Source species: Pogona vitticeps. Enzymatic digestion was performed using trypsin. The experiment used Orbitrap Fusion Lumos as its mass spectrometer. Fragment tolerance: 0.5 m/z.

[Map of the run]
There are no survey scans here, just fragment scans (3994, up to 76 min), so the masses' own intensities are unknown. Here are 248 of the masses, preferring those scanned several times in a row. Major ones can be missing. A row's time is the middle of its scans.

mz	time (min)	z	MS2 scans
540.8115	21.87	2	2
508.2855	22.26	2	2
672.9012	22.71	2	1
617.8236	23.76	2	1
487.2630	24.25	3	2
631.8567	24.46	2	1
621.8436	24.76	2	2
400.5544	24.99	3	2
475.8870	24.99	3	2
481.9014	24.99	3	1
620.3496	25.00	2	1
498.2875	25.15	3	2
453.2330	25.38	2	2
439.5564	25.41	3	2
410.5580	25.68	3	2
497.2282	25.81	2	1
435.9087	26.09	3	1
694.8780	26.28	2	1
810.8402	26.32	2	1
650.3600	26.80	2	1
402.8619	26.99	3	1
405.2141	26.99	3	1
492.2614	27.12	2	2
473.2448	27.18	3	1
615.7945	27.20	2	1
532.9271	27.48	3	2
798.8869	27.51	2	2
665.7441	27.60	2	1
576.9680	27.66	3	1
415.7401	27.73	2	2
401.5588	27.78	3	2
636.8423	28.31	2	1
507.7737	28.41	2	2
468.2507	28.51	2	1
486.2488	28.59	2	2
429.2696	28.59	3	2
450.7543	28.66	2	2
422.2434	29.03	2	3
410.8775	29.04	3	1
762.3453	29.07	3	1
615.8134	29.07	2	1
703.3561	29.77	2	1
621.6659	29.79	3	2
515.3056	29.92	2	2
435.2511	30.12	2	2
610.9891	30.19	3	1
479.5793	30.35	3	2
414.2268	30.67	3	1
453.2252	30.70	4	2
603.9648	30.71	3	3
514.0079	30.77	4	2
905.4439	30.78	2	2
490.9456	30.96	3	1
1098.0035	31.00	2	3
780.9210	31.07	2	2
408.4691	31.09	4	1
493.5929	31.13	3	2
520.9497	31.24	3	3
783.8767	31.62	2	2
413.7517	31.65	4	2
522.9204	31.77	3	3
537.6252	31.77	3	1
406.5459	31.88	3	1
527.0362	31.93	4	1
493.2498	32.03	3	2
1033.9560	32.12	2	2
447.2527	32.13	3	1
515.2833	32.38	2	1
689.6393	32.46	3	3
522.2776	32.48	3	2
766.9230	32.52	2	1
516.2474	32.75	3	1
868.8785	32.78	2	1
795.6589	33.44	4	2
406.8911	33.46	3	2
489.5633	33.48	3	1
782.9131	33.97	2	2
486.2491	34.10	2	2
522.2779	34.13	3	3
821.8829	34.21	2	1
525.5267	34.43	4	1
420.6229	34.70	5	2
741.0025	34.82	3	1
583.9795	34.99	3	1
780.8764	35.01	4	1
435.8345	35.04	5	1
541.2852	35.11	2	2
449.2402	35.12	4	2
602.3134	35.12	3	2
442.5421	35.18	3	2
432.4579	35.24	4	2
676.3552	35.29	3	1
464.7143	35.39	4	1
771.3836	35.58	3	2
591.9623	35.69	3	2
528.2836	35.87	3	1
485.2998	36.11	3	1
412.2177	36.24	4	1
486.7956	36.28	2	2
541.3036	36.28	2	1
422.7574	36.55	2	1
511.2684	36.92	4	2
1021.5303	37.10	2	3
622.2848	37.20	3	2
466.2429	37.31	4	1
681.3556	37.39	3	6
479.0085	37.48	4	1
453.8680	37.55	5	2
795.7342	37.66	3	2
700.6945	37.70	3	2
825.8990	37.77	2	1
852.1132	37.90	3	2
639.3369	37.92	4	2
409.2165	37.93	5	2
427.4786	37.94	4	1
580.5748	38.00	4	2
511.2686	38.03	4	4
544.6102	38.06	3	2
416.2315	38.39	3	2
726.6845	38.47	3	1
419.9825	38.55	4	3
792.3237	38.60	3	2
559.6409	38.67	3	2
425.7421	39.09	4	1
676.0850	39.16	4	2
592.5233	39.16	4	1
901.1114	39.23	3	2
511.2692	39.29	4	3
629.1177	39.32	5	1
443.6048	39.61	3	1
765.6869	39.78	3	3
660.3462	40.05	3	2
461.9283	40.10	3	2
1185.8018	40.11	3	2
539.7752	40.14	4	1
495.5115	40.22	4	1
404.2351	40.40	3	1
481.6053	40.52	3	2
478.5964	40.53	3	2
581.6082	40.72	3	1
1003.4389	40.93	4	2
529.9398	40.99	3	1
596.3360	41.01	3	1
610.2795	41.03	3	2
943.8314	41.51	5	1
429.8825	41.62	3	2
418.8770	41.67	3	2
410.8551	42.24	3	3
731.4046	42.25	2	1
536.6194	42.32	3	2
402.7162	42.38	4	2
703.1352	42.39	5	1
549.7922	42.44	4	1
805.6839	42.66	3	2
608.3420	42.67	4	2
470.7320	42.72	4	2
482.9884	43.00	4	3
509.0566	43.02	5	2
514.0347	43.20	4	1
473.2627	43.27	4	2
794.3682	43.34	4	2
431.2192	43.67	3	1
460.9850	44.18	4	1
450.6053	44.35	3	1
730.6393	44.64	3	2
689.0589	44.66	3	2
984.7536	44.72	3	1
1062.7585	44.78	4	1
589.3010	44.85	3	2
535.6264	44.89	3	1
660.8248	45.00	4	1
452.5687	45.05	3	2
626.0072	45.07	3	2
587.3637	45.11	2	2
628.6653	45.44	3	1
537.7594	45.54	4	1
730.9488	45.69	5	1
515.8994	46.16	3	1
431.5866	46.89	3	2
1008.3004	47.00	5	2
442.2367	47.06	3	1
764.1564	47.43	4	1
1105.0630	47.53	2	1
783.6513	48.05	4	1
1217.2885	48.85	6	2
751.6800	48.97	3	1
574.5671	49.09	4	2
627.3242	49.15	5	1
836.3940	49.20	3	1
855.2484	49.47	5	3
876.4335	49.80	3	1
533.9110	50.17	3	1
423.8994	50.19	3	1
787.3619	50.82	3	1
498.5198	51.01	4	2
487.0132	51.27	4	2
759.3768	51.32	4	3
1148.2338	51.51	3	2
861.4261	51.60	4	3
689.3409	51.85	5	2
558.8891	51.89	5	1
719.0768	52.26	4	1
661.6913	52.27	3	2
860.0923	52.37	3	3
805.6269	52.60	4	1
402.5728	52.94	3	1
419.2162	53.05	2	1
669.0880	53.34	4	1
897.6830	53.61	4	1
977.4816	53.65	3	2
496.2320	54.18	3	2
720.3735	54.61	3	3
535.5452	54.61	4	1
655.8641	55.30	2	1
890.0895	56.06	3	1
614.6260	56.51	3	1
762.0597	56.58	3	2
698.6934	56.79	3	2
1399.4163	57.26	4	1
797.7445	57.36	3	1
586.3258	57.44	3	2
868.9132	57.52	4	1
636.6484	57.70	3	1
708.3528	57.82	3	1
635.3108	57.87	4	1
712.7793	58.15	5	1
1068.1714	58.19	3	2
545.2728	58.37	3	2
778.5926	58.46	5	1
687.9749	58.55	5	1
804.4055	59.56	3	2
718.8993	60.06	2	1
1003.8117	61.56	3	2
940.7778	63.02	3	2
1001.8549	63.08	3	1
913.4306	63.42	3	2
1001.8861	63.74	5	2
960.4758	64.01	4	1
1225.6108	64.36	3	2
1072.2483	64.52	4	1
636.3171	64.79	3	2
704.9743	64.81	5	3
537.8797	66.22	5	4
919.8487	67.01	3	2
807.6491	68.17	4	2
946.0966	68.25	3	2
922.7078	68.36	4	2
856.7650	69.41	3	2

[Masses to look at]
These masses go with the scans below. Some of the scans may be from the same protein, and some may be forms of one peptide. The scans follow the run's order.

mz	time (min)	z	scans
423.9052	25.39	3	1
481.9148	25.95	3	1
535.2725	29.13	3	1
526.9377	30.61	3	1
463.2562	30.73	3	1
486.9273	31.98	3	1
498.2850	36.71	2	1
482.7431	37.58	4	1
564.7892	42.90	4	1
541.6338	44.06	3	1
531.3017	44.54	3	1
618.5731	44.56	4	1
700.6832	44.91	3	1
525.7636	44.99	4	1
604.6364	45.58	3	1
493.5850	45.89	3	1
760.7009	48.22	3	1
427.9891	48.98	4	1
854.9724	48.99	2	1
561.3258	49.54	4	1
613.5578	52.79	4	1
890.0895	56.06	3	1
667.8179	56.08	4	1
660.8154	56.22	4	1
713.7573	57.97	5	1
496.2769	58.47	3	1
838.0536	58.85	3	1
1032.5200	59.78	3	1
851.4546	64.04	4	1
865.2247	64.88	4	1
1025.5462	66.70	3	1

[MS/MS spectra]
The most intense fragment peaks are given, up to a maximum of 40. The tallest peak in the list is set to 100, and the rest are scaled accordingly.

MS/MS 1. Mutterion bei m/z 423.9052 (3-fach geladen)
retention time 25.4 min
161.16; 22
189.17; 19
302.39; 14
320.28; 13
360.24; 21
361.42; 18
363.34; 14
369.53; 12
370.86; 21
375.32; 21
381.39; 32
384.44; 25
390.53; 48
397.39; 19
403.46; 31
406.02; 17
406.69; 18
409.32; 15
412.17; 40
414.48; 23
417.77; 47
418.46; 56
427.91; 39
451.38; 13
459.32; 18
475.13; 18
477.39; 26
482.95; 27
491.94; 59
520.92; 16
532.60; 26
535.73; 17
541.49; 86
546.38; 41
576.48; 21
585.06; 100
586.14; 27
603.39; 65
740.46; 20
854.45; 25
Marked peaks:
161.16 a2
189.17 b2
302.39 y6++
360.24 y3
370.86 y7++
390.53 y11+++
397.39 b8-H2O++
406.69 b8++
427.91 y8++
459.32 y4
482.95 y9-H2O++
491.94 y9++
541.49 y10++
546.38 y5
585.06 y11++
603.39 y6
740.46 y7
854.45 y8
Match: TSVKNHGSVGRK (secure)
From: Centrosomal protein of 170 kDa protein B isoform X1 (CEP170B, A0ABM5FBR9)

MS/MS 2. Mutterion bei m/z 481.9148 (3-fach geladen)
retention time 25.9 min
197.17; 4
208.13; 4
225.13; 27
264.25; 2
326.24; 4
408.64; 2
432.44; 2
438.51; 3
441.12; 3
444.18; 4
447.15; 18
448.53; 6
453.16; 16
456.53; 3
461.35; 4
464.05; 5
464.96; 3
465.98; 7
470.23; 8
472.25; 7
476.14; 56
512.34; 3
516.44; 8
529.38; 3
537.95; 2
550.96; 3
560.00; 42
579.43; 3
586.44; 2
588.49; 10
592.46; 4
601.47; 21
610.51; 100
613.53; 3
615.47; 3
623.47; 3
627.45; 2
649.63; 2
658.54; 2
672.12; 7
Marked peaks:
197.17 a2
225.13 b2
326.24 b3
447.15 y12-H2O+++
453.16 y12+++
465.98 y8++
476.14 precursor-H2O+++
516.44 y9++
529.38 y4
560.00 y10++
601.47 y11-H2O++
610.51 y11++
Match: SHTSTATQTPRTR (secure)
From: Centrosomal protein of 170 kDa protein B isoform X1 (CEP170B, A0ABM5FBR9)

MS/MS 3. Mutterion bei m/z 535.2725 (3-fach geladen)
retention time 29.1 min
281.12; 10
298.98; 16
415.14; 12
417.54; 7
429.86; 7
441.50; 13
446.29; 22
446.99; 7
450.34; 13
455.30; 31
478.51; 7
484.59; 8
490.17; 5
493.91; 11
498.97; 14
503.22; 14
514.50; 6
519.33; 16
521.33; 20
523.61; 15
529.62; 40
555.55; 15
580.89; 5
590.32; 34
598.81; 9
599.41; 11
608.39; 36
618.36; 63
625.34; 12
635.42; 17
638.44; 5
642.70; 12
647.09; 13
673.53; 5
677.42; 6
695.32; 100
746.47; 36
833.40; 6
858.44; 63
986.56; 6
Marked peaks:
429.86 y8++
446.29 b8-H2O++
450.34 y4
455.30 b8++
493.91 y9++
498.97 b9++
503.22 y5-H2O
519.33 b5
521.33 y5
529.62 precursor-H2O+++
590.32 y6-H2O or a6
608.39 y6
618.36 b6
677.42 y7-H2O
695.32 y7
746.47 b7
858.44 y8
986.56 y9
Match: TRSSSVKYSSASTSR (secure)
From: Centrosomal protein of 170 kDa protein B isoform X1 (CEP170B, A0ABM5FBR9)

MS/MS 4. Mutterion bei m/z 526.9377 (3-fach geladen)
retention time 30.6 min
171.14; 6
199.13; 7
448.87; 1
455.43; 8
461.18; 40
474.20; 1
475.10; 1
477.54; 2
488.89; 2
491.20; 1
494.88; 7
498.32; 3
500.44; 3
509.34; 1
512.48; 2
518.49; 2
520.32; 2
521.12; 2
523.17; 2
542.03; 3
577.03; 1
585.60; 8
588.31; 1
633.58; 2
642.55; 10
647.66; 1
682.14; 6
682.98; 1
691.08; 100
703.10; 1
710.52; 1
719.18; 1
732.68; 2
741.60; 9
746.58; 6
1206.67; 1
Marked peaks:
171.14 a2
199.13 b2
461.18 y13+++
494.88 y14+++
498.32 y9++
521.12 precursor-H2O+++
542.03 y10++
585.60 y11++
642.55 y12++
682.14 y13-H2O++
691.08 y13++
741.60 y14++
Match: PTPNSSSSSAKGFRR (secure)
From: Tyrosine 3-monooxygenase (TH, A0A6J0T7A0)

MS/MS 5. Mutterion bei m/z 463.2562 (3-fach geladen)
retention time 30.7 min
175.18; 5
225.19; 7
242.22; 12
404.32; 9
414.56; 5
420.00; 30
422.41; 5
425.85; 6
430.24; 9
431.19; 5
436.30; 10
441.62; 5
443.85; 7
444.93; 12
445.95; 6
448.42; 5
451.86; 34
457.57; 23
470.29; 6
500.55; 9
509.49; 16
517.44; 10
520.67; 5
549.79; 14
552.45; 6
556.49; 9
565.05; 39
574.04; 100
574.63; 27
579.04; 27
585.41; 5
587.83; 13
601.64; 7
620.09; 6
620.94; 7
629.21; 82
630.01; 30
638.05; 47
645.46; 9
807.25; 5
Marked peaks:
175.18 y1
225.19 b2-NH3
242.22 b2
404.32 y3
444.93 y7++
457.57 precursor-H2O+++
509.49 y8++
517.44 y4
565.05 y9-H2O++
574.04 y9++
638.05 y10++
645.46 y5
Match: LQEENEKLKTR (secure)
From: Leucine zipper transcription factor-like protein 1 (LZTFL1, A0A6J0UHM9)

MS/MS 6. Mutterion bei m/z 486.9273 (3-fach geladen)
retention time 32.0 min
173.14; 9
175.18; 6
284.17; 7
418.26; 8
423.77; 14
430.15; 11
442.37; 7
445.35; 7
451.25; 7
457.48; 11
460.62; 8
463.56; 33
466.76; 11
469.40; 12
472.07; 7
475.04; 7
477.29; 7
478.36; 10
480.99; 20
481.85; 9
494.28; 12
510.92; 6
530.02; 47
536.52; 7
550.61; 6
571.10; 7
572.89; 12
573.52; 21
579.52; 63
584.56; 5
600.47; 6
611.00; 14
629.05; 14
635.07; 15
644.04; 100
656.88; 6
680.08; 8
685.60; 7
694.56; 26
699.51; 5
Marked peaks:
173.14 b2
175.18 y1
284.17 b3-H2O
418.26 y3
430.15 y7++
463.56 y12+++ or b9++
472.07 b5
480.99 precursor-H2O+++
494.28 y8++
530.02 y9++
579.52 y10++
600.47 b6
644.04 y11++
694.56 y12++
Match: ATEVAKGIRDNER (secure)
From: Gelsolin (GSN, A0ABM5F7C1)

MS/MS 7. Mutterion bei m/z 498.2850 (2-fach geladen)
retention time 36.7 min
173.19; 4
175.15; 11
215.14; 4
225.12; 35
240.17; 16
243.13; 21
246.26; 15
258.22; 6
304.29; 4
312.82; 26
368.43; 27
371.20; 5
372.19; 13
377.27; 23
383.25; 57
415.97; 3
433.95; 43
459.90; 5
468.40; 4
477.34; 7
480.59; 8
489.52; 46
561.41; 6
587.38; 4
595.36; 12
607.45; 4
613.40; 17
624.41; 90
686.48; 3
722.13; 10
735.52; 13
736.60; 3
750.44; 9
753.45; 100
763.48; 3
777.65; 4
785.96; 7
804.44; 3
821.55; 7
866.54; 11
Marked peaks:
175.15 y1
215.14 a2
225.12 b2-H2O
243.13 b2
246.26 y2
312.82 y5++
368.43 y6-H2O++
372.19 b3
377.27 y6++
383.25 y3
433.95 y7++
489.52 precursor-H2O++
595.36 b5-H2O
607.45 y5-NH3
613.40 b5
624.41 y5
735.52 y6-H2O
736.60 y6-H2O isotope
750.44 b6
753.45 y6
804.44 b7-NH3
821.55 b7
866.54 y7
Match: (ac)-SIEKIHAR (secure)
From: Alpha-enolase (ENO2, A0A6J0UNW7)

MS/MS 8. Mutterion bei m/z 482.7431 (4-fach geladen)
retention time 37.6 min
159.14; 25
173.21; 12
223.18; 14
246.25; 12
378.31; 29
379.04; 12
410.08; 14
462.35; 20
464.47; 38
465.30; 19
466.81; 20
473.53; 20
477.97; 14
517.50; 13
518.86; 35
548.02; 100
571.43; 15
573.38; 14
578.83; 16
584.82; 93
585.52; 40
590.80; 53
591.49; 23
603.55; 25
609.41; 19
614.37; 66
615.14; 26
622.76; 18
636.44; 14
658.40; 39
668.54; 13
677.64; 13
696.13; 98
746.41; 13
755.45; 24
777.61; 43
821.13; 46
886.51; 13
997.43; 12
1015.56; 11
Marked peaks:
159.14 b2
246.25 y2
378.31 y7++
410.08 y11+++
462.35 y4
464.47 y12+++
518.86 y13+++ or b14+++
548.02 y14+++
585.52 b16+++
590.80 y15+++
614.37 y11++
658.40 y6
696.13 y12++
755.45 y7
777.61 y13++ or b14++
821.13 y14++
Match: SAESYYSTRKPPVSEAR (secure)
From: Centrosomal protein of 170 kDa protein B isoform X1 (CEP170B, A0ABM5FBR9)

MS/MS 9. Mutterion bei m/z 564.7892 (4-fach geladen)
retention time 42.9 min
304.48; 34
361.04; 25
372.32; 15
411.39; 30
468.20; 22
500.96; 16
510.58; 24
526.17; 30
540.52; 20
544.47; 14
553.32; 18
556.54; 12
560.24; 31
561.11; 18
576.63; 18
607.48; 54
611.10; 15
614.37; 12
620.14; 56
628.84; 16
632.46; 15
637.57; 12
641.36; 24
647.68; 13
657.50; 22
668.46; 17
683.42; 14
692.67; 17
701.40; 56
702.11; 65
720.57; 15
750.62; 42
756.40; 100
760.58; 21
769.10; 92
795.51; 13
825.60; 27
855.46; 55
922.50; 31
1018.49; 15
Marked peaks:
304.48 y5++
361.04 y6++
372.32 b3
411.39 y3
468.20 y12+++
526.17 b5 or y9++
544.47 b10-H2O++
553.32 b10++
576.63 y10++
607.48 y5
611.10 y11-H2O++
620.14 y11++
641.36 b6
692.67 y12-H2O++
701.40 y12++
720.57 y6
756.40 b7
769.10 b14++
825.60 b15++
855.46 b8
922.50 y8
1018.49 b9
Match: RQSPGDDVYSTKSDLPVHVR (secure)
From: Centrosomal protein of 170 kDa protein B isoform X1 (CEP170B, A0ABM5FBR9)

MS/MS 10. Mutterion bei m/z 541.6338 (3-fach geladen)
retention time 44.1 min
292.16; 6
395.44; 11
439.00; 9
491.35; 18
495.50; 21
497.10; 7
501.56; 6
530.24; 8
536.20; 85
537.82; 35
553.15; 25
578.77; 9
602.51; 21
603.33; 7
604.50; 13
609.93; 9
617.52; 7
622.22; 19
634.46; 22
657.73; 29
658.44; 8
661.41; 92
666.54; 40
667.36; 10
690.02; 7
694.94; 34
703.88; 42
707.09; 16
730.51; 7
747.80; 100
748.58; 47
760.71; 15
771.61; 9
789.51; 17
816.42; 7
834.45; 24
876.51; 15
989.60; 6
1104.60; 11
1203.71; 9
Marked peaks:
292.16 b2
395.44 y7++
439.00 y8++
491.35 y4
495.50 y9++
501.56 b9-H2O++
553.15 y10++
602.51 y11++
604.50 y5
617.52 b11++
634.46 b5
661.41 y6
666.54 y12++
730.51 b6-NH3
747.80 y13++
789.51 y7
816.42 b7-H2O
834.45 b7
876.51 y8
989.60 y9
1104.60 y10
1203.71 y11
Match: KYQVDLSKGLTNTR (secure)
From: Sodium/potassium-transporting ATPase subunit alpha (LOC110081459, A0ABM5F4D5)

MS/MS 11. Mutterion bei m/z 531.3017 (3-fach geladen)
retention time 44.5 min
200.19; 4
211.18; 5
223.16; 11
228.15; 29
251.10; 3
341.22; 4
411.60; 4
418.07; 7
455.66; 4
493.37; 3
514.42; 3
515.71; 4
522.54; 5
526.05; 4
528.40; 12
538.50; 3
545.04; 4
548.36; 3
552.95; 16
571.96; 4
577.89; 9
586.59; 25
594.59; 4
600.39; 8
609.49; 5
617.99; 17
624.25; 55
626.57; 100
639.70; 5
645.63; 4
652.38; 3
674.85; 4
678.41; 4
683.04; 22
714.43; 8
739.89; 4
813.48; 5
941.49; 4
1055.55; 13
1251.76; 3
Marked peaks:
211.18 b2-NH3
228.15 b2
341.22 b3
528.40 y9++
577.89 y10++
600.39 y5
626.57 y11++
683.04 y12++
714.43 y6
739.89 y13++
813.48 y7
941.49 y8
1055.55 y9
1251.76 y11
Match: LNIPVNQVNPREAK (secure)
From: Sodium/potassium-transporting ATPase subunit alpha (LOC110081459, A0ABM5F4D5)

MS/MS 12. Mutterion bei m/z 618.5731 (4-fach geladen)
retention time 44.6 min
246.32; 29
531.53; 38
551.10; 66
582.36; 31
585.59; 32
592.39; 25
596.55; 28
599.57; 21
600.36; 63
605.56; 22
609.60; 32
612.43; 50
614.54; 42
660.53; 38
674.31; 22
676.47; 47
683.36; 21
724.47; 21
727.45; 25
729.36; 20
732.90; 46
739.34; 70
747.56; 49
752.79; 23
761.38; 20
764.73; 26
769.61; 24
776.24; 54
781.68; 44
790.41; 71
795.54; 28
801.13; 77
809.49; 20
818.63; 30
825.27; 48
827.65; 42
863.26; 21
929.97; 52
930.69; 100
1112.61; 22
Marked peaks:
531.53 y5
614.54 precursor-H2O++++
660.53 y6
739.34 y21+++
747.56 y7
761.38 b15-H2O++ or b15-NH3++
781.68 y15++
801.13 y23+++
818.63 y8
825.27 y16++
827.65 b16++
863.26 b17++
929.97 y18++
Match: AGQENIPISKRDTAGDASESALLK (probable)
From: Sodium/potassium-transporting ATPase subunit alpha (LOC110081459, A0ABM5F4D5)

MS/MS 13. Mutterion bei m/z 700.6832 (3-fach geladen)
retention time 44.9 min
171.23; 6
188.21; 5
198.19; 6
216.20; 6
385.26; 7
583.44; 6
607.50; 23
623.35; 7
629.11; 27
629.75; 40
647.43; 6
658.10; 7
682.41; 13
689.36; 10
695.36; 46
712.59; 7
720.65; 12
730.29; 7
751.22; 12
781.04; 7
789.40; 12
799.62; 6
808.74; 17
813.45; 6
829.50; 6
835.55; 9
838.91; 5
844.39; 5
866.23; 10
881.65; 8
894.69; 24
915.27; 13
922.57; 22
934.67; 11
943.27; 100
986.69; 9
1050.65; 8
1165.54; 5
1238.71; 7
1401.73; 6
Compared with scan 9, the neutral mass is about 156.10 Da lighter. Shared peaks include that scan's y5, y6 and y8. Shifted by that mass: scan 9's b3 to 216.20 (b2 here).
Marked peaks:
188.21 a2
198.19 b2-H2O
216.20 b2
607.50 y5
629.11 y17+++
658.10 y18+++
720.65 y6
751.22 y13++
799.62 y14-H2O++
808.74 y14++
835.55 y7
844.39 b8-H2O
866.23 y15++
894.69 y16++
922.57 y8
943.27 y17++
986.69 y18++
1050.65 y9
1238.71 y11
1401.73 y12
Match: QSPGDDVYSTKSDLPVHVR (secure)
From: Centrosomal protein of 170 kDa protein B isoform X1 (CEP170B, A0ABM5FBR9)

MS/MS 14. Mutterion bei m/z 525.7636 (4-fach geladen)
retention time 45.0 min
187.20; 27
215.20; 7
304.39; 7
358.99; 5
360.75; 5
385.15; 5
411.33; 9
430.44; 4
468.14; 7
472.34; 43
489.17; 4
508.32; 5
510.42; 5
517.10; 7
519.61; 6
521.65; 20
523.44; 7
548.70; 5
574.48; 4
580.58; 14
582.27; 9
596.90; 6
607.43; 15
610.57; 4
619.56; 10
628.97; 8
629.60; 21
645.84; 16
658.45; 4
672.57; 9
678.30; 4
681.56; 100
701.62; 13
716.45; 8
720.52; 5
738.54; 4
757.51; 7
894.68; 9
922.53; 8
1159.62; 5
Same neutral mass as scan 13, at another charge and at about the same time. Shared peaks include that scan's y5, y6, y8 and y16++.
Marked peaks:
304.39 y5++
360.75 y6++
411.33 y3
510.42 y4
521.65 precursor-H2O++++
582.27 b6-H2O
596.90 y16+++
607.43 y5
681.56 b7-H2O or b13-H2O++
701.62 y12++
720.52 y6
738.54 b14-H2O++
894.68 y16++
922.53 y8
Match: QSPGDDVYSTKSDLPVHVR (secure)
From: Centrosomal protein of 170 kDa protein B isoform X1 (CEP170B, A0ABM5FBR9)

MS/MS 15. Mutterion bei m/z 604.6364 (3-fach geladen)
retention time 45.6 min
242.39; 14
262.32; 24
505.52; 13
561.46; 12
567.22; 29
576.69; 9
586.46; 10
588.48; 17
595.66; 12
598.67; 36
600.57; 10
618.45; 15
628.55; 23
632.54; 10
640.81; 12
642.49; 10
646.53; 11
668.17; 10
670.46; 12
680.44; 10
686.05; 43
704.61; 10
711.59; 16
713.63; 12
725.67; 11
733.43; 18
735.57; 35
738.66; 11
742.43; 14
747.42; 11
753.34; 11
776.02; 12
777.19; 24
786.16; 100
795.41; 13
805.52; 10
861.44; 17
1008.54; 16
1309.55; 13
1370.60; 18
Marked peaks:
242.39 b2
262.32 y2
567.22 y14+++
598.67 precursor-H2O+++
618.45 y5
628.55 y10++
686.05 y11++
733.43 y6
735.57 y12++
776.02 b13++
786.16 y13++
861.44 y7
1008.54 y8
1370.60 y11
Match: LKTVDSC(cam)FQDLKDSR (secure)
From: Leucine zipper transcription factor-like protein 1 (LZTFL1, A0A6J0UHM9)

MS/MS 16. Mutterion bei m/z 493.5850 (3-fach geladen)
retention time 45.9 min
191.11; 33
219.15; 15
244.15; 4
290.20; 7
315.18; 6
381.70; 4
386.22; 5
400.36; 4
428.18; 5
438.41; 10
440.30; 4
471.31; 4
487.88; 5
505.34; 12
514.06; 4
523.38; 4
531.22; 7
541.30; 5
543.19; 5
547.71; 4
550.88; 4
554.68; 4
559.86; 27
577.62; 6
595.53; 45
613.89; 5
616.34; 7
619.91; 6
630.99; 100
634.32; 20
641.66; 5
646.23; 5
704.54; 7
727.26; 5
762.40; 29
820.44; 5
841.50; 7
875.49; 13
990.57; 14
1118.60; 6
Marked peaks:
191.11 a2
219.15 b2
290.20 b3
381.70 y6++
438.41 y7++
471.31 b6-H2O
505.34 y4
531.22 y9++
550.88 y10-H2O++
559.86 y10++
595.53 y11++
616.34 y5-H2O
630.99 y12++
634.32 y5
704.54 y13++
762.40 y6
875.49 y7
990.57 y8
1118.60 y10
Match: AFAAGADIKEMQAR (secure)
From: Enoyl-CoA hydratase, mitochondrial (ECHS1, A0A6J0SIG9)

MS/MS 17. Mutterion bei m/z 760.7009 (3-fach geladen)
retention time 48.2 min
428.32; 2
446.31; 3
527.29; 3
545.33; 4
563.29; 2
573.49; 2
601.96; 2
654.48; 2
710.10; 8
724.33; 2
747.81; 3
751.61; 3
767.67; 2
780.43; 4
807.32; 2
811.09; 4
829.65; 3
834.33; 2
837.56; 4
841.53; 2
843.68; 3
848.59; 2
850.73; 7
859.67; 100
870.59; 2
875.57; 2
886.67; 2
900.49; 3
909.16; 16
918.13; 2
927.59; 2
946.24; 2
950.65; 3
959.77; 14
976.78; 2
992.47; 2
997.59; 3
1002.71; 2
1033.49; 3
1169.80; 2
Marked peaks:
545.33 b6-H2O
563.29 b6
601.96 y11++
710.10 y13++
767.67 y14++
811.09 y15++
859.67 y16++
909.16 y17++
959.77 y18++
997.59 y9-NH3
Match: AGSFTVPSDSESTPPRPTFSGR (probable)
From: Centrosomal protein of 170 kDa protein B isoform X1 (CEP170B, A0ABM5FBR9)

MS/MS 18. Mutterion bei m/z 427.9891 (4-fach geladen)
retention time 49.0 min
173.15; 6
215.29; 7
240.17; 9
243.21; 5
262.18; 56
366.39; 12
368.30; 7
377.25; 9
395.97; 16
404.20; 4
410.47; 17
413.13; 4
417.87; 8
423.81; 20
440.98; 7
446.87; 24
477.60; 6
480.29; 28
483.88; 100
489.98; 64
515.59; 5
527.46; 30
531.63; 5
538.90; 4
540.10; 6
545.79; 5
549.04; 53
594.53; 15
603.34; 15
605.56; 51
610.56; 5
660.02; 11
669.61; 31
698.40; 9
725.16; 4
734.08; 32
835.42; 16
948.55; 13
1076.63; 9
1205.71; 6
Relative to scan 7, this peptide measures about 713.37 Da heavier. Shared peaks include scan 7's b2. Moved by the same mass, divided by the ion's charge: that scan's y5++ to 669.61 (y11++ here), y6++ to 734.08 (y12++ here).
Marked peaks:
215.29 a2
243.21 b2
262.18 y2
366.39 y9+++
377.25 y3
404.20 y10+++
423.81 precursor-H2O++++
446.87 y11+++
480.29 y8++ or b8-H2O++
527.46 y13+++
549.04 y9++
603.34 y5
605.56 y10++
610.56 b10++
669.61 y11++
734.08 y12++
Match: (ac)-SIEKIHAREILDSR (secure)
From: Alpha-enolase (ENO2, A0A6J0UNW7)

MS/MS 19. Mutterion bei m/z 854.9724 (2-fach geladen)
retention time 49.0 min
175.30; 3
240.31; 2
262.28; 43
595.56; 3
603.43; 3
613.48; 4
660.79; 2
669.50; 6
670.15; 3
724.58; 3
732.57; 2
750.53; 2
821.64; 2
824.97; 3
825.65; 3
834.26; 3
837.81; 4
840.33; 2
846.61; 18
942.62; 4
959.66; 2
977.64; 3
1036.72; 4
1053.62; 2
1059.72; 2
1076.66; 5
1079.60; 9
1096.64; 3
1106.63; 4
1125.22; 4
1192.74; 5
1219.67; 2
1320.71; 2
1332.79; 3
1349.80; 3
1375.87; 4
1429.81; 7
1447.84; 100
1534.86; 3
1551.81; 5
The same neutral mass as scan 18, in a different charge state and at about the same time. Recurring here: scan 18's y2, y5 and y11++.
Marked peaks:
175.30 y1
262.28 y2
595.56 b5-H2O
603.43 y5
613.48 b5
669.50 y11++
750.53 b6
821.64 b7
942.62 y8-NH3
977.64 b8
1079.60 y9-NH3
1096.64 y9
1106.63 b9
1192.74 y10-NH3
1219.67 b10
1320.71 y11-NH3
1332.79 b11
1429.81 b12-H2O
1447.84 b12
1534.86 b13
Match: (ac)-SIEKIHAREILDSR (secure)
From: Alpha-enolase (ENO2, A0A6J0UNW7)

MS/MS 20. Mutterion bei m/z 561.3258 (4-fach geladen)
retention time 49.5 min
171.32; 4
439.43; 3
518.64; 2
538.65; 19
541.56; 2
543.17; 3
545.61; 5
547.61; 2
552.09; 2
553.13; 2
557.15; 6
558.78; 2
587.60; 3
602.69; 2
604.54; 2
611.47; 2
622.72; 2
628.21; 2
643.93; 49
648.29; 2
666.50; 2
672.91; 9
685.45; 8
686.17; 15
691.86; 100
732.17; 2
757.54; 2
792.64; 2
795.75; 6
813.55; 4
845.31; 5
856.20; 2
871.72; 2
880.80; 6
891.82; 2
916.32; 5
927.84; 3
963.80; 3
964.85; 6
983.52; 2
Marked peaks: no ion series assigned
Match: no confident match

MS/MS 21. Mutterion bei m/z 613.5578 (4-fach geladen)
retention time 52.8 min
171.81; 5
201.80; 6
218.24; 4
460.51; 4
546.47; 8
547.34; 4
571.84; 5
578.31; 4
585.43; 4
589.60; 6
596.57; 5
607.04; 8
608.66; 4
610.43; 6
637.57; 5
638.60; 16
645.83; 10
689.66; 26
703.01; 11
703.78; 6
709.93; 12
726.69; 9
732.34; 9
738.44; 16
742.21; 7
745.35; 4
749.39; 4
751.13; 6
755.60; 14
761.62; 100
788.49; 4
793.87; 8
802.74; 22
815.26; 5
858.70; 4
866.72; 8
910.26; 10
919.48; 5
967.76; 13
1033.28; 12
Marked peaks:
546.47 y9++
638.60 y11++
703.01 y12++
732.34 y19+++
738.44 y13++
802.74 y14++
866.72 y15++
910.26 y16++
967.76 y17++
1033.28 y18++
Match: AVSEMDSKQAEAIMSPQFIGRR (secure)
From: Tyrosine 3-monooxygenase (TH, A0A6J0T7A0)

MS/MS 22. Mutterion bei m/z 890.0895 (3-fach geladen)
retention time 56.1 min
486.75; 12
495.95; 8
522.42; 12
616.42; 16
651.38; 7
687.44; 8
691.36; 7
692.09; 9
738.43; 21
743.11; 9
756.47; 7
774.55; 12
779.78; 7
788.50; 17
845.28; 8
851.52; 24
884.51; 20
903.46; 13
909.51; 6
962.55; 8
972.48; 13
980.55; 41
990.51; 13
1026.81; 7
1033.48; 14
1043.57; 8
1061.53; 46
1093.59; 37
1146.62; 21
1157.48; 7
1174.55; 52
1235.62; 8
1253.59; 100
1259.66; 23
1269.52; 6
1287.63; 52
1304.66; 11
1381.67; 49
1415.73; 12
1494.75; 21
Marked peaks:
495.95 b10++
522.42 b11-H2O++
616.42 b6
651.38 y5
687.44 b7
691.36 y11++
738.43 y6
756.47 b8-H2O
774.55 b8
788.50 b15++
845.28 b16++
851.52 y7
884.51 precursor-H2O+++
903.46 b9
909.51 b17++
972.48 b10-H2O
980.55 y8
990.51 b10
1033.48 a11
1043.57 b11-H2O
1061.53 b11
1093.59 y9
1146.62 a12
1174.55 b12
1235.62 y10-H2O
1253.59 y10
1287.63 b13
1381.67 y11
1415.73 b14
1494.75 y12
Match: RDTAGDASESALLKC(cam)IELSC(cam)GC(cam)VR (secure)
From: Sodium/potassium-transporting ATPase subunit alpha (LOC110081459, A0ABM5F4D5)

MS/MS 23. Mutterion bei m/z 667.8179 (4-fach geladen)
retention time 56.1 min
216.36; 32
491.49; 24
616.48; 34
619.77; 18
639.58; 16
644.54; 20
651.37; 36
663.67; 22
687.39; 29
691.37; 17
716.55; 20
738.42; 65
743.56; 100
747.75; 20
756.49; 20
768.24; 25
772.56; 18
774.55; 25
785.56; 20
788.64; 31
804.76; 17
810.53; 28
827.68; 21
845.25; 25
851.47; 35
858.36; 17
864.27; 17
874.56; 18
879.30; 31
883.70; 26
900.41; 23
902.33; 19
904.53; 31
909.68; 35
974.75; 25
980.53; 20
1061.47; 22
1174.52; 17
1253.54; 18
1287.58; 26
Same neutral mass as scan 22, at another charge and at about the same time. Recurring here: that scan's b16++, b17++, y5, y6, y7, y8, y10 and y11++.
Marked peaks:
491.49 y4
616.48 b6
644.54 b13++ or b18+++
651.37 y5
663.67 precursor-H2O++++
687.39 b7
691.37 y11++
738.42 y6
756.49 b8-H2O
774.55 b8
788.64 b15++
804.76 y13++
845.25 b16++
851.47 y7
874.56 y15-H2O++
883.70 y15++
909.68 b17++
980.53 y8
1061.47 b11
1174.52 b12
1253.54 y10
1287.58 b13
Match: RDTAGDASESALLKC(cam)IELSC(cam)GC(cam)VR (secure)
From: Sodium/potassium-transporting ATPase subunit alpha (LOC110081459, A0ABM5F4D5)

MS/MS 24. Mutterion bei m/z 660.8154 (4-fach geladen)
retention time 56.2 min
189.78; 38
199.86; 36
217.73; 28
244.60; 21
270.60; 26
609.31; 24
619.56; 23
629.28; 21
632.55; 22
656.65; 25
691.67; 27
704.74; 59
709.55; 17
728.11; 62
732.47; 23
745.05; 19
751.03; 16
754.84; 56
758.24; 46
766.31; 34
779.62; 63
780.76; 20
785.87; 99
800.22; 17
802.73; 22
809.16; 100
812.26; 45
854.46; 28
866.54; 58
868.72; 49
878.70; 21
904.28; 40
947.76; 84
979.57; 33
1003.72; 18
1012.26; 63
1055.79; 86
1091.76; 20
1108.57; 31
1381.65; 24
Marked peaks:
619.56 y5
656.65 precursor-H2O++++
691.67 y11++
728.11 y19+++
766.31 y20+++
779.62 y6
780.76 y6 isotope
809.16 y22+++
812.26 y13++
866.54 y7
868.72 y14++
904.28 y15++
947.76 y16++
979.57 y8
1012.26 y17++
1055.79 y18++
1108.57 y9
1381.65 y11
Match: DTAGDASESALLKC(cam)IELSC(cam)GC(cam)VRK (secure)
From: Sodium/potassium-transporting ATPase subunit alpha (LOC110081459, A0ABM5F4D5)

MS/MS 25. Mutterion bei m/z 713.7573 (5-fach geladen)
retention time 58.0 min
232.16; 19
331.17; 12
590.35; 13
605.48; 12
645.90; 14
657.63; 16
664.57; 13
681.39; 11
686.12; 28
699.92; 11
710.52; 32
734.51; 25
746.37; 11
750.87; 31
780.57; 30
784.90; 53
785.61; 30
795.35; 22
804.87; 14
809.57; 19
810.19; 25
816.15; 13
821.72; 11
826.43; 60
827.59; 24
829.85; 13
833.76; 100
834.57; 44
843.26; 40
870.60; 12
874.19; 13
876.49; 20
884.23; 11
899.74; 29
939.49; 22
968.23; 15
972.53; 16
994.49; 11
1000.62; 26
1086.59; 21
Marked peaks:
232.16 b2
331.17 b3
605.48 y5
645.90 y16+++
657.63 b12++
664.57 y11++
710.52 precursor-H2O^5
734.51 y6
785.61 y13++
795.35 y20+++
816.15 b15++
826.43 b8
827.59 b8 isotope
833.76 y21+++
843.26 y14++
899.74 y15++
939.49 b9
968.23 y16++
972.53 y8
1086.59 y9
Match: AC(cam)VVHGSDLKDMTSEHLDEILKNHTEIVFAR (secure)
From: Sodium/potassium-transporting ATPase subunit alpha (LOC110081459, A0ABM5F4D5)

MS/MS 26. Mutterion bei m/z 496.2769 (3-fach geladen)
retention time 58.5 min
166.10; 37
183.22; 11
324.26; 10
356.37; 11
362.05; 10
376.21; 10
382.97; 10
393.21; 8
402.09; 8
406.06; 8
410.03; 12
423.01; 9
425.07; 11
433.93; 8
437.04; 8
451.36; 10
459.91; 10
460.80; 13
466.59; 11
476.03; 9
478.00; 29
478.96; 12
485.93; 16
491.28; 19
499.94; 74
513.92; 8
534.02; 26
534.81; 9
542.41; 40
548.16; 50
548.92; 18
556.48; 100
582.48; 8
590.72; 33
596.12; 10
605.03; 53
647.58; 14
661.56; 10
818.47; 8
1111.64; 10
Marked peaks:
166.10 y1
183.22 b3++
376.21 y3
499.94 b8++
556.48 b9++
596.12 b10-H2O++
605.03 b10++
661.56 b11++
1111.64 b9
Match: HRAKIDNYIPIF (probable)
From: V-type proton ATPase subunit d 1 (ATP6V0D1, A0ABM5EUP7)

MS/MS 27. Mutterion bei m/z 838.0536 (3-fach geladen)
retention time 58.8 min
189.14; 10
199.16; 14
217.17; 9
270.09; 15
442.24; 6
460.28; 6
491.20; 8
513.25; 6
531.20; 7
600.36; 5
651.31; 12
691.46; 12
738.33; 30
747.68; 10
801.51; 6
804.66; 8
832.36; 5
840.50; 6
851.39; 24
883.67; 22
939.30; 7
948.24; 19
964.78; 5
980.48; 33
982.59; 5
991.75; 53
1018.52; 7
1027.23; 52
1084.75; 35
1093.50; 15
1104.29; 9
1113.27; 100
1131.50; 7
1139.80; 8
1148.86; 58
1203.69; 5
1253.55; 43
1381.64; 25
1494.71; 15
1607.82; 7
Compared with scan 24, this peptide measures about 128.09 Da lighter. Moved by the same mass: that scan's y5 to 491.20 (y4 here), y6 to 651.31 (y5 here), y7 to 738.33 (y6 here), y8 to 851.39 (y7 here), y9 to 980.48 (y8 here).
Marked peaks:
189.14 a2
199.16 b2-H2O
217.17 b2
270.09 b3-H2O
442.24 b5-H2O
460.28 b5
491.20 y4
513.25 b6-H2O
531.20 b6
600.36 b7-H2O
651.31 y5
691.46 y11++
738.33 y6
747.68 y12++
804.66 y13++
832.36 precursor-H2O+++
851.39 y7
883.67 y15++
948.24 y16++
980.48 y8
982.59 y17-H2O++
991.75 y17++
1027.23 y18++
1084.75 y19++
1093.50 y9
1104.29 y20-H2O++
1113.27 y20++
1131.50 b12
1148.86 y21++
1253.55 y10
1381.64 y11
1494.71 y12
1607.82 y13
Match: DTAGDASESALLKC(cam)IELSC(cam)GC(cam)VR (secure)
From: Sodium/potassium-transporting ATPase subunit alpha (LOC110081459, A0ABM5F4D5)

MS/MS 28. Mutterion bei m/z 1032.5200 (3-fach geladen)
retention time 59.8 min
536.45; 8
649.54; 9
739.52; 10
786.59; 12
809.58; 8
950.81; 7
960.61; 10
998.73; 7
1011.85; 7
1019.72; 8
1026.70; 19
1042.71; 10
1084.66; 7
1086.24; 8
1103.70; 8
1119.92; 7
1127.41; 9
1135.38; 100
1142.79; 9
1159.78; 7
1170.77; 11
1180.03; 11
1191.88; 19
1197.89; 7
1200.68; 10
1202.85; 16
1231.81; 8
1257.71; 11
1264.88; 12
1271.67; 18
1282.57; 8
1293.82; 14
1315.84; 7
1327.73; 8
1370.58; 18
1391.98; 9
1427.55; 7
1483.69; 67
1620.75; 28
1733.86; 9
Marked peaks:
739.52 y6
809.58 b8-H2O
1026.70 precursor-H2O+++
1042.71 y9
1103.70 b11-NH3
1135.38 y20++
1191.88 y21++
1231.81 b12-H2O
1271.67 y11
1293.82 y23++
1370.58 y25++
1427.55 y26++
1483.69 y13
1620.75 y14
1733.86 y15
Match: QNLGPGFLPPVELIHPDTQTSDVQYSSR (secure)
From: UPF0606 protein KIAA1549 homolog isoform X1 (KIAA1549, A0A6J0U817)

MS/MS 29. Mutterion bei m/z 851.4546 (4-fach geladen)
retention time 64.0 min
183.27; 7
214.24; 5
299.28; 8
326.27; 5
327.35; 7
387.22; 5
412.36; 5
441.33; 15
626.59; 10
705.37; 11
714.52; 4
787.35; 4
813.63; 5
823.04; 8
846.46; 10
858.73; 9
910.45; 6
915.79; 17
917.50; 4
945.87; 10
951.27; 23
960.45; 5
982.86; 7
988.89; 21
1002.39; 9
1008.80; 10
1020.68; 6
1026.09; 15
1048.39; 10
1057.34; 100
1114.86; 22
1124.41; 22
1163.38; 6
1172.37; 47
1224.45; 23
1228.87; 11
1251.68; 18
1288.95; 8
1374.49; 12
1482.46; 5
Compared with scan 11, the neutral mass is about 1810.91 Da heavier. The peaks in common include scan 11's y6, y7, y11 and y11++.
Marked peaks:
214.24 b3
299.28 a4
327.35 b4
412.36 a5
626.59 y11++
714.52 y6
813.63 y7
945.87 y17++
988.89 y27+++
1002.39 y18++
1057.34 b11
1124.41 y20++
1224.45 y22++
1251.68 y11
1288.95 y23++
1374.49 y25++
1482.46 y27++
Match: GVGIISEGNETVEDIAARLNIPVNQVNPREAK (probable)
From: Sodium/potassium-transporting ATPase subunit alpha (LOC110081459, A0ABM5F4D5)

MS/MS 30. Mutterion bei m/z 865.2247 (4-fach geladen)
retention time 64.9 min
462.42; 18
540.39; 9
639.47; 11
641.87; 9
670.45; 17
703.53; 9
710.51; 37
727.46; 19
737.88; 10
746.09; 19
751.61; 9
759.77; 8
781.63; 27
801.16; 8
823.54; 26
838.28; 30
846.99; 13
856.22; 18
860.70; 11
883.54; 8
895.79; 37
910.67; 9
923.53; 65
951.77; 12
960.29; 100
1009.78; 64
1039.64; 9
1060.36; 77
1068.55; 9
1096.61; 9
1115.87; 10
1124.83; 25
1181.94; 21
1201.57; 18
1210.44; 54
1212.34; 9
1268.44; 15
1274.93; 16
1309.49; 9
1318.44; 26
Marked peaks:
462.42 y8++
540.39 b6
670.45 b14++
710.51 b8
727.46 y6
746.09 y13++
781.63 y14++
823.54 b9
838.28 y15++
860.70 precursor-H2O++++
883.54 b18-H2O++
895.79 y16++
910.67 b10
923.53 y8
960.29 y17++
1009.78 y18++
1039.64 b11
1060.36 y19++
1096.61 b12
1124.83 y20++
1181.94 y21++
1210.44 y22++
1268.44 b25++
1274.93 y23++
1318.44 y24++
Match: AIAKGVGIISEGNETVEDIAARLNIPVNQVNPR (secure)
From: Sodium/potassium-transporting ATPase subunit alpha (LOC110081459, A0ABM5F4D5)

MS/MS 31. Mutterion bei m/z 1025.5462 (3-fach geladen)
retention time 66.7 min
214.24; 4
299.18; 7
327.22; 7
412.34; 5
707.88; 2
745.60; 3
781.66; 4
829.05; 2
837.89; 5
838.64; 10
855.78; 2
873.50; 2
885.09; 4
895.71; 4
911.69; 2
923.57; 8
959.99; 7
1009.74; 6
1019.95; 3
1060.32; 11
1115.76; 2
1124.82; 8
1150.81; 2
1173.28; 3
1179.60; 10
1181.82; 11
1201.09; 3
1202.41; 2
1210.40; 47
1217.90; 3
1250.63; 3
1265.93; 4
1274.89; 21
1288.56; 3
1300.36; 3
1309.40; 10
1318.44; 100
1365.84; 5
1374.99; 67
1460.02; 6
Compared with scan 29, the neutral mass is about 328.17 Da lighter. The peaks in common include that scan's b3 and b4. Shifted by that mass, divided by the ion's charge: scan 29's y11 to 923.57 (y8 here), y17++ to 781.66 (y14++ here), y20++ to 959.99 (y17++ here), y22++ to 1060.32 (y19++ here), y23++ to 1124.82 (y20++ here).
Marked peaks:
214.24 b3
299.18 a4
327.22 b4
412.34 a5
781.66 y14++
895.71 y16++
923.57 y8
959.99 y17++
1009.74 y18++
1060.32 y19++
1115.76 y20-H2O++
1124.82 y20++
1150.81 y10
1181.82 y21++
1201.09 y22-H2O++
1210.40 y22++
1265.93 y23-H2O++
1274.89 y23++
1309.40 y24-H2O++
1318.44 y24++
1365.84 y25-H2O++
1374.99 y25++
1460.02 y27++
Match: GVGIISEGNETVEDIAARLNIPVNQVNPR (secure)
From: Sodium/potassium-transporting ATPase subunit alpha (LOC110081459, A0ABM5F4D5)

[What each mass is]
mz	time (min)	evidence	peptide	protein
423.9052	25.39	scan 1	TSVKNHGSVGRK	CEP170B
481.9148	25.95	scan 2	SHTSTATQTPRTR	CEP170B
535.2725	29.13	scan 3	TRSSSVKYSSASTSR	CEP170B
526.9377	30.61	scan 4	PTPNSSSSSAKGFRR	Tyrosine 3-monooxygenase (A0A6J0T7A0)
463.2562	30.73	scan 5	LQEENEKLKTR	LZTFL1
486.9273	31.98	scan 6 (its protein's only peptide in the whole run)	ATEVAKGIRDNER	GSN (rests on one peptide)
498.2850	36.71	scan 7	(ac)-SIEKIHAR	ENO2
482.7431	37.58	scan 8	SAESYYSTRKPPVSEAR	CEP170B
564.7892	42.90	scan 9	RQSPGDDVYSTKSDLPVHVR	CEP170B
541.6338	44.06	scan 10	KYQVDLSKGLTNTR	Sodium/potassium-transporting ATPase subunit alpha (A0ABM5F4D5)
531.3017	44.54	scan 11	LNIPVNQVNPREAK	Sodium/potassium-transporting ATPase subunit alpha (A0ABM5F4D5)
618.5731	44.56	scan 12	AGQENIPISKRDTAGDASESALLK	Sodium/potassium-transporting ATPase subunit alpha (A0ABM5F4D5)
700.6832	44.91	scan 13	QSPGDDVYSTKSDLPVHVR	CEP170B
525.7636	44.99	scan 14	QSPGDDVYSTKSDLPVHVR	CEP170B
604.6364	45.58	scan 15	LKTVDSC(cam)FQDLKDSR	LZTFL1
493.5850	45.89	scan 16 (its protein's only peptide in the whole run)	AFAAGADIKEMQAR	ECHS1 (rests on one peptide)
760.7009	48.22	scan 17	AGSFTVPSDSESTPPRPTFSGR	CEP170B
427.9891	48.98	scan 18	(ac)-SIEKIHAREILDSR	ENO2
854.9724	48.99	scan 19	(ac)-SIEKIHAREILDSR	ENO2
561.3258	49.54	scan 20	unassigned	-
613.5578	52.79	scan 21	AVSEMDSKQAEAIMSPQFIGRR	Tyrosine 3-monooxygenase (A0A6J0T7A0)
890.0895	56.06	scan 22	RDTAGDASESALLKC(cam)IELSC(cam)GC(cam)VR	Sodium/potassium-transporting ATPase subunit alpha (A0ABM5F4D5)
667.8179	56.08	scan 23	RDTAGDASESALLKC(cam)IELSC(cam)GC(cam)VR	Sodium/potassium-transporting ATPase subunit alpha (A0ABM5F4D5)
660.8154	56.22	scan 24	DTAGDASESALLKC(cam)IELSC(cam)GC(cam)VRK	Sodium/potassium-transporting ATPase subunit alpha (A0ABM5F4D5)
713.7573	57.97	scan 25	AC(cam)VVHGSDLKDMTSEHLDEILKNHTEIVFAR	Sodium/potassium-transporting ATPase subunit alpha (A0ABM5F4D5)
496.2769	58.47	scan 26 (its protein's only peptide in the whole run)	HRAKIDNYIPIF	ATP6V0D1 (rests on one peptide)
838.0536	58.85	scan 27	DTAGDASESALLKC(cam)IELSC(cam)GC(cam)VR	Sodium/potassium-transporting ATPase subunit alpha (A0ABM5F4D5)
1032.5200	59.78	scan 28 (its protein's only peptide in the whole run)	QNLGPGFLPPVELIHPDTQTSDVQYSSR	UPF0606 protein KIAA1549 homolog isoform X1 (A0A6J0U817) (rests on one peptide)
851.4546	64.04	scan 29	GVGIISEGNETVEDIAARLNIPVNQVNPREAK	Sodium/potassium-transporting ATPase subunit alpha (A0ABM5F4D5)
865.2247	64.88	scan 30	AIAKGVGIISEGNETVEDIAARLNIPVNQVNPR	Sodium/potassium-transporting ATPase subunit alpha (A0ABM5F4D5)
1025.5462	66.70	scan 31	GVGIISEGNETVEDIAARLNIPVNQVNPR	Sodium/potassium-transporting ATPase subunit alpha (A0ABM5F4D5)

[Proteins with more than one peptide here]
- Scans 1, 2, 3, 8, 9, 13, 14 and 17: 7 peptides of Centrosomal protein of 170 kDa protein B isoform X1 (CEP170B, A0ABM5FBR9). These scans cover residues 333-352, 506-517, 1238-1276, 1295-1309 and 1337-1349 of its 1658 residues.
- Scans 4 and 21: 2 peptides of Tyrosine 3-monooxygenase (TH, A0A6J0T7A0). These scans cover residues 2-38 of its 493 residues.
- Scans 5 and 15: 2 peptides of Leucine zipper transcription factor-like protein 1 (LZTFL1, A0A6J0UHM9). These scans cover residues 29-43 and 156-166 of its 297 residues.
- Scans 7, 18 and 19: 2 peptides of Alpha-enolase (ENO2, A0A6J0UNW7). These scans cover residues 2-15 of its 434 residues.
- Scans 10, 11, 12, 22, 23, 24, 25, 27, 29, 30 and 31: 10 peptides of Sodium/potassium-transporting ATPase subunit alpha (LOC110081459, A0ABM5F4D5). These scans cover residues 59-72, 440-474 and 630-696 of its 1027 residues.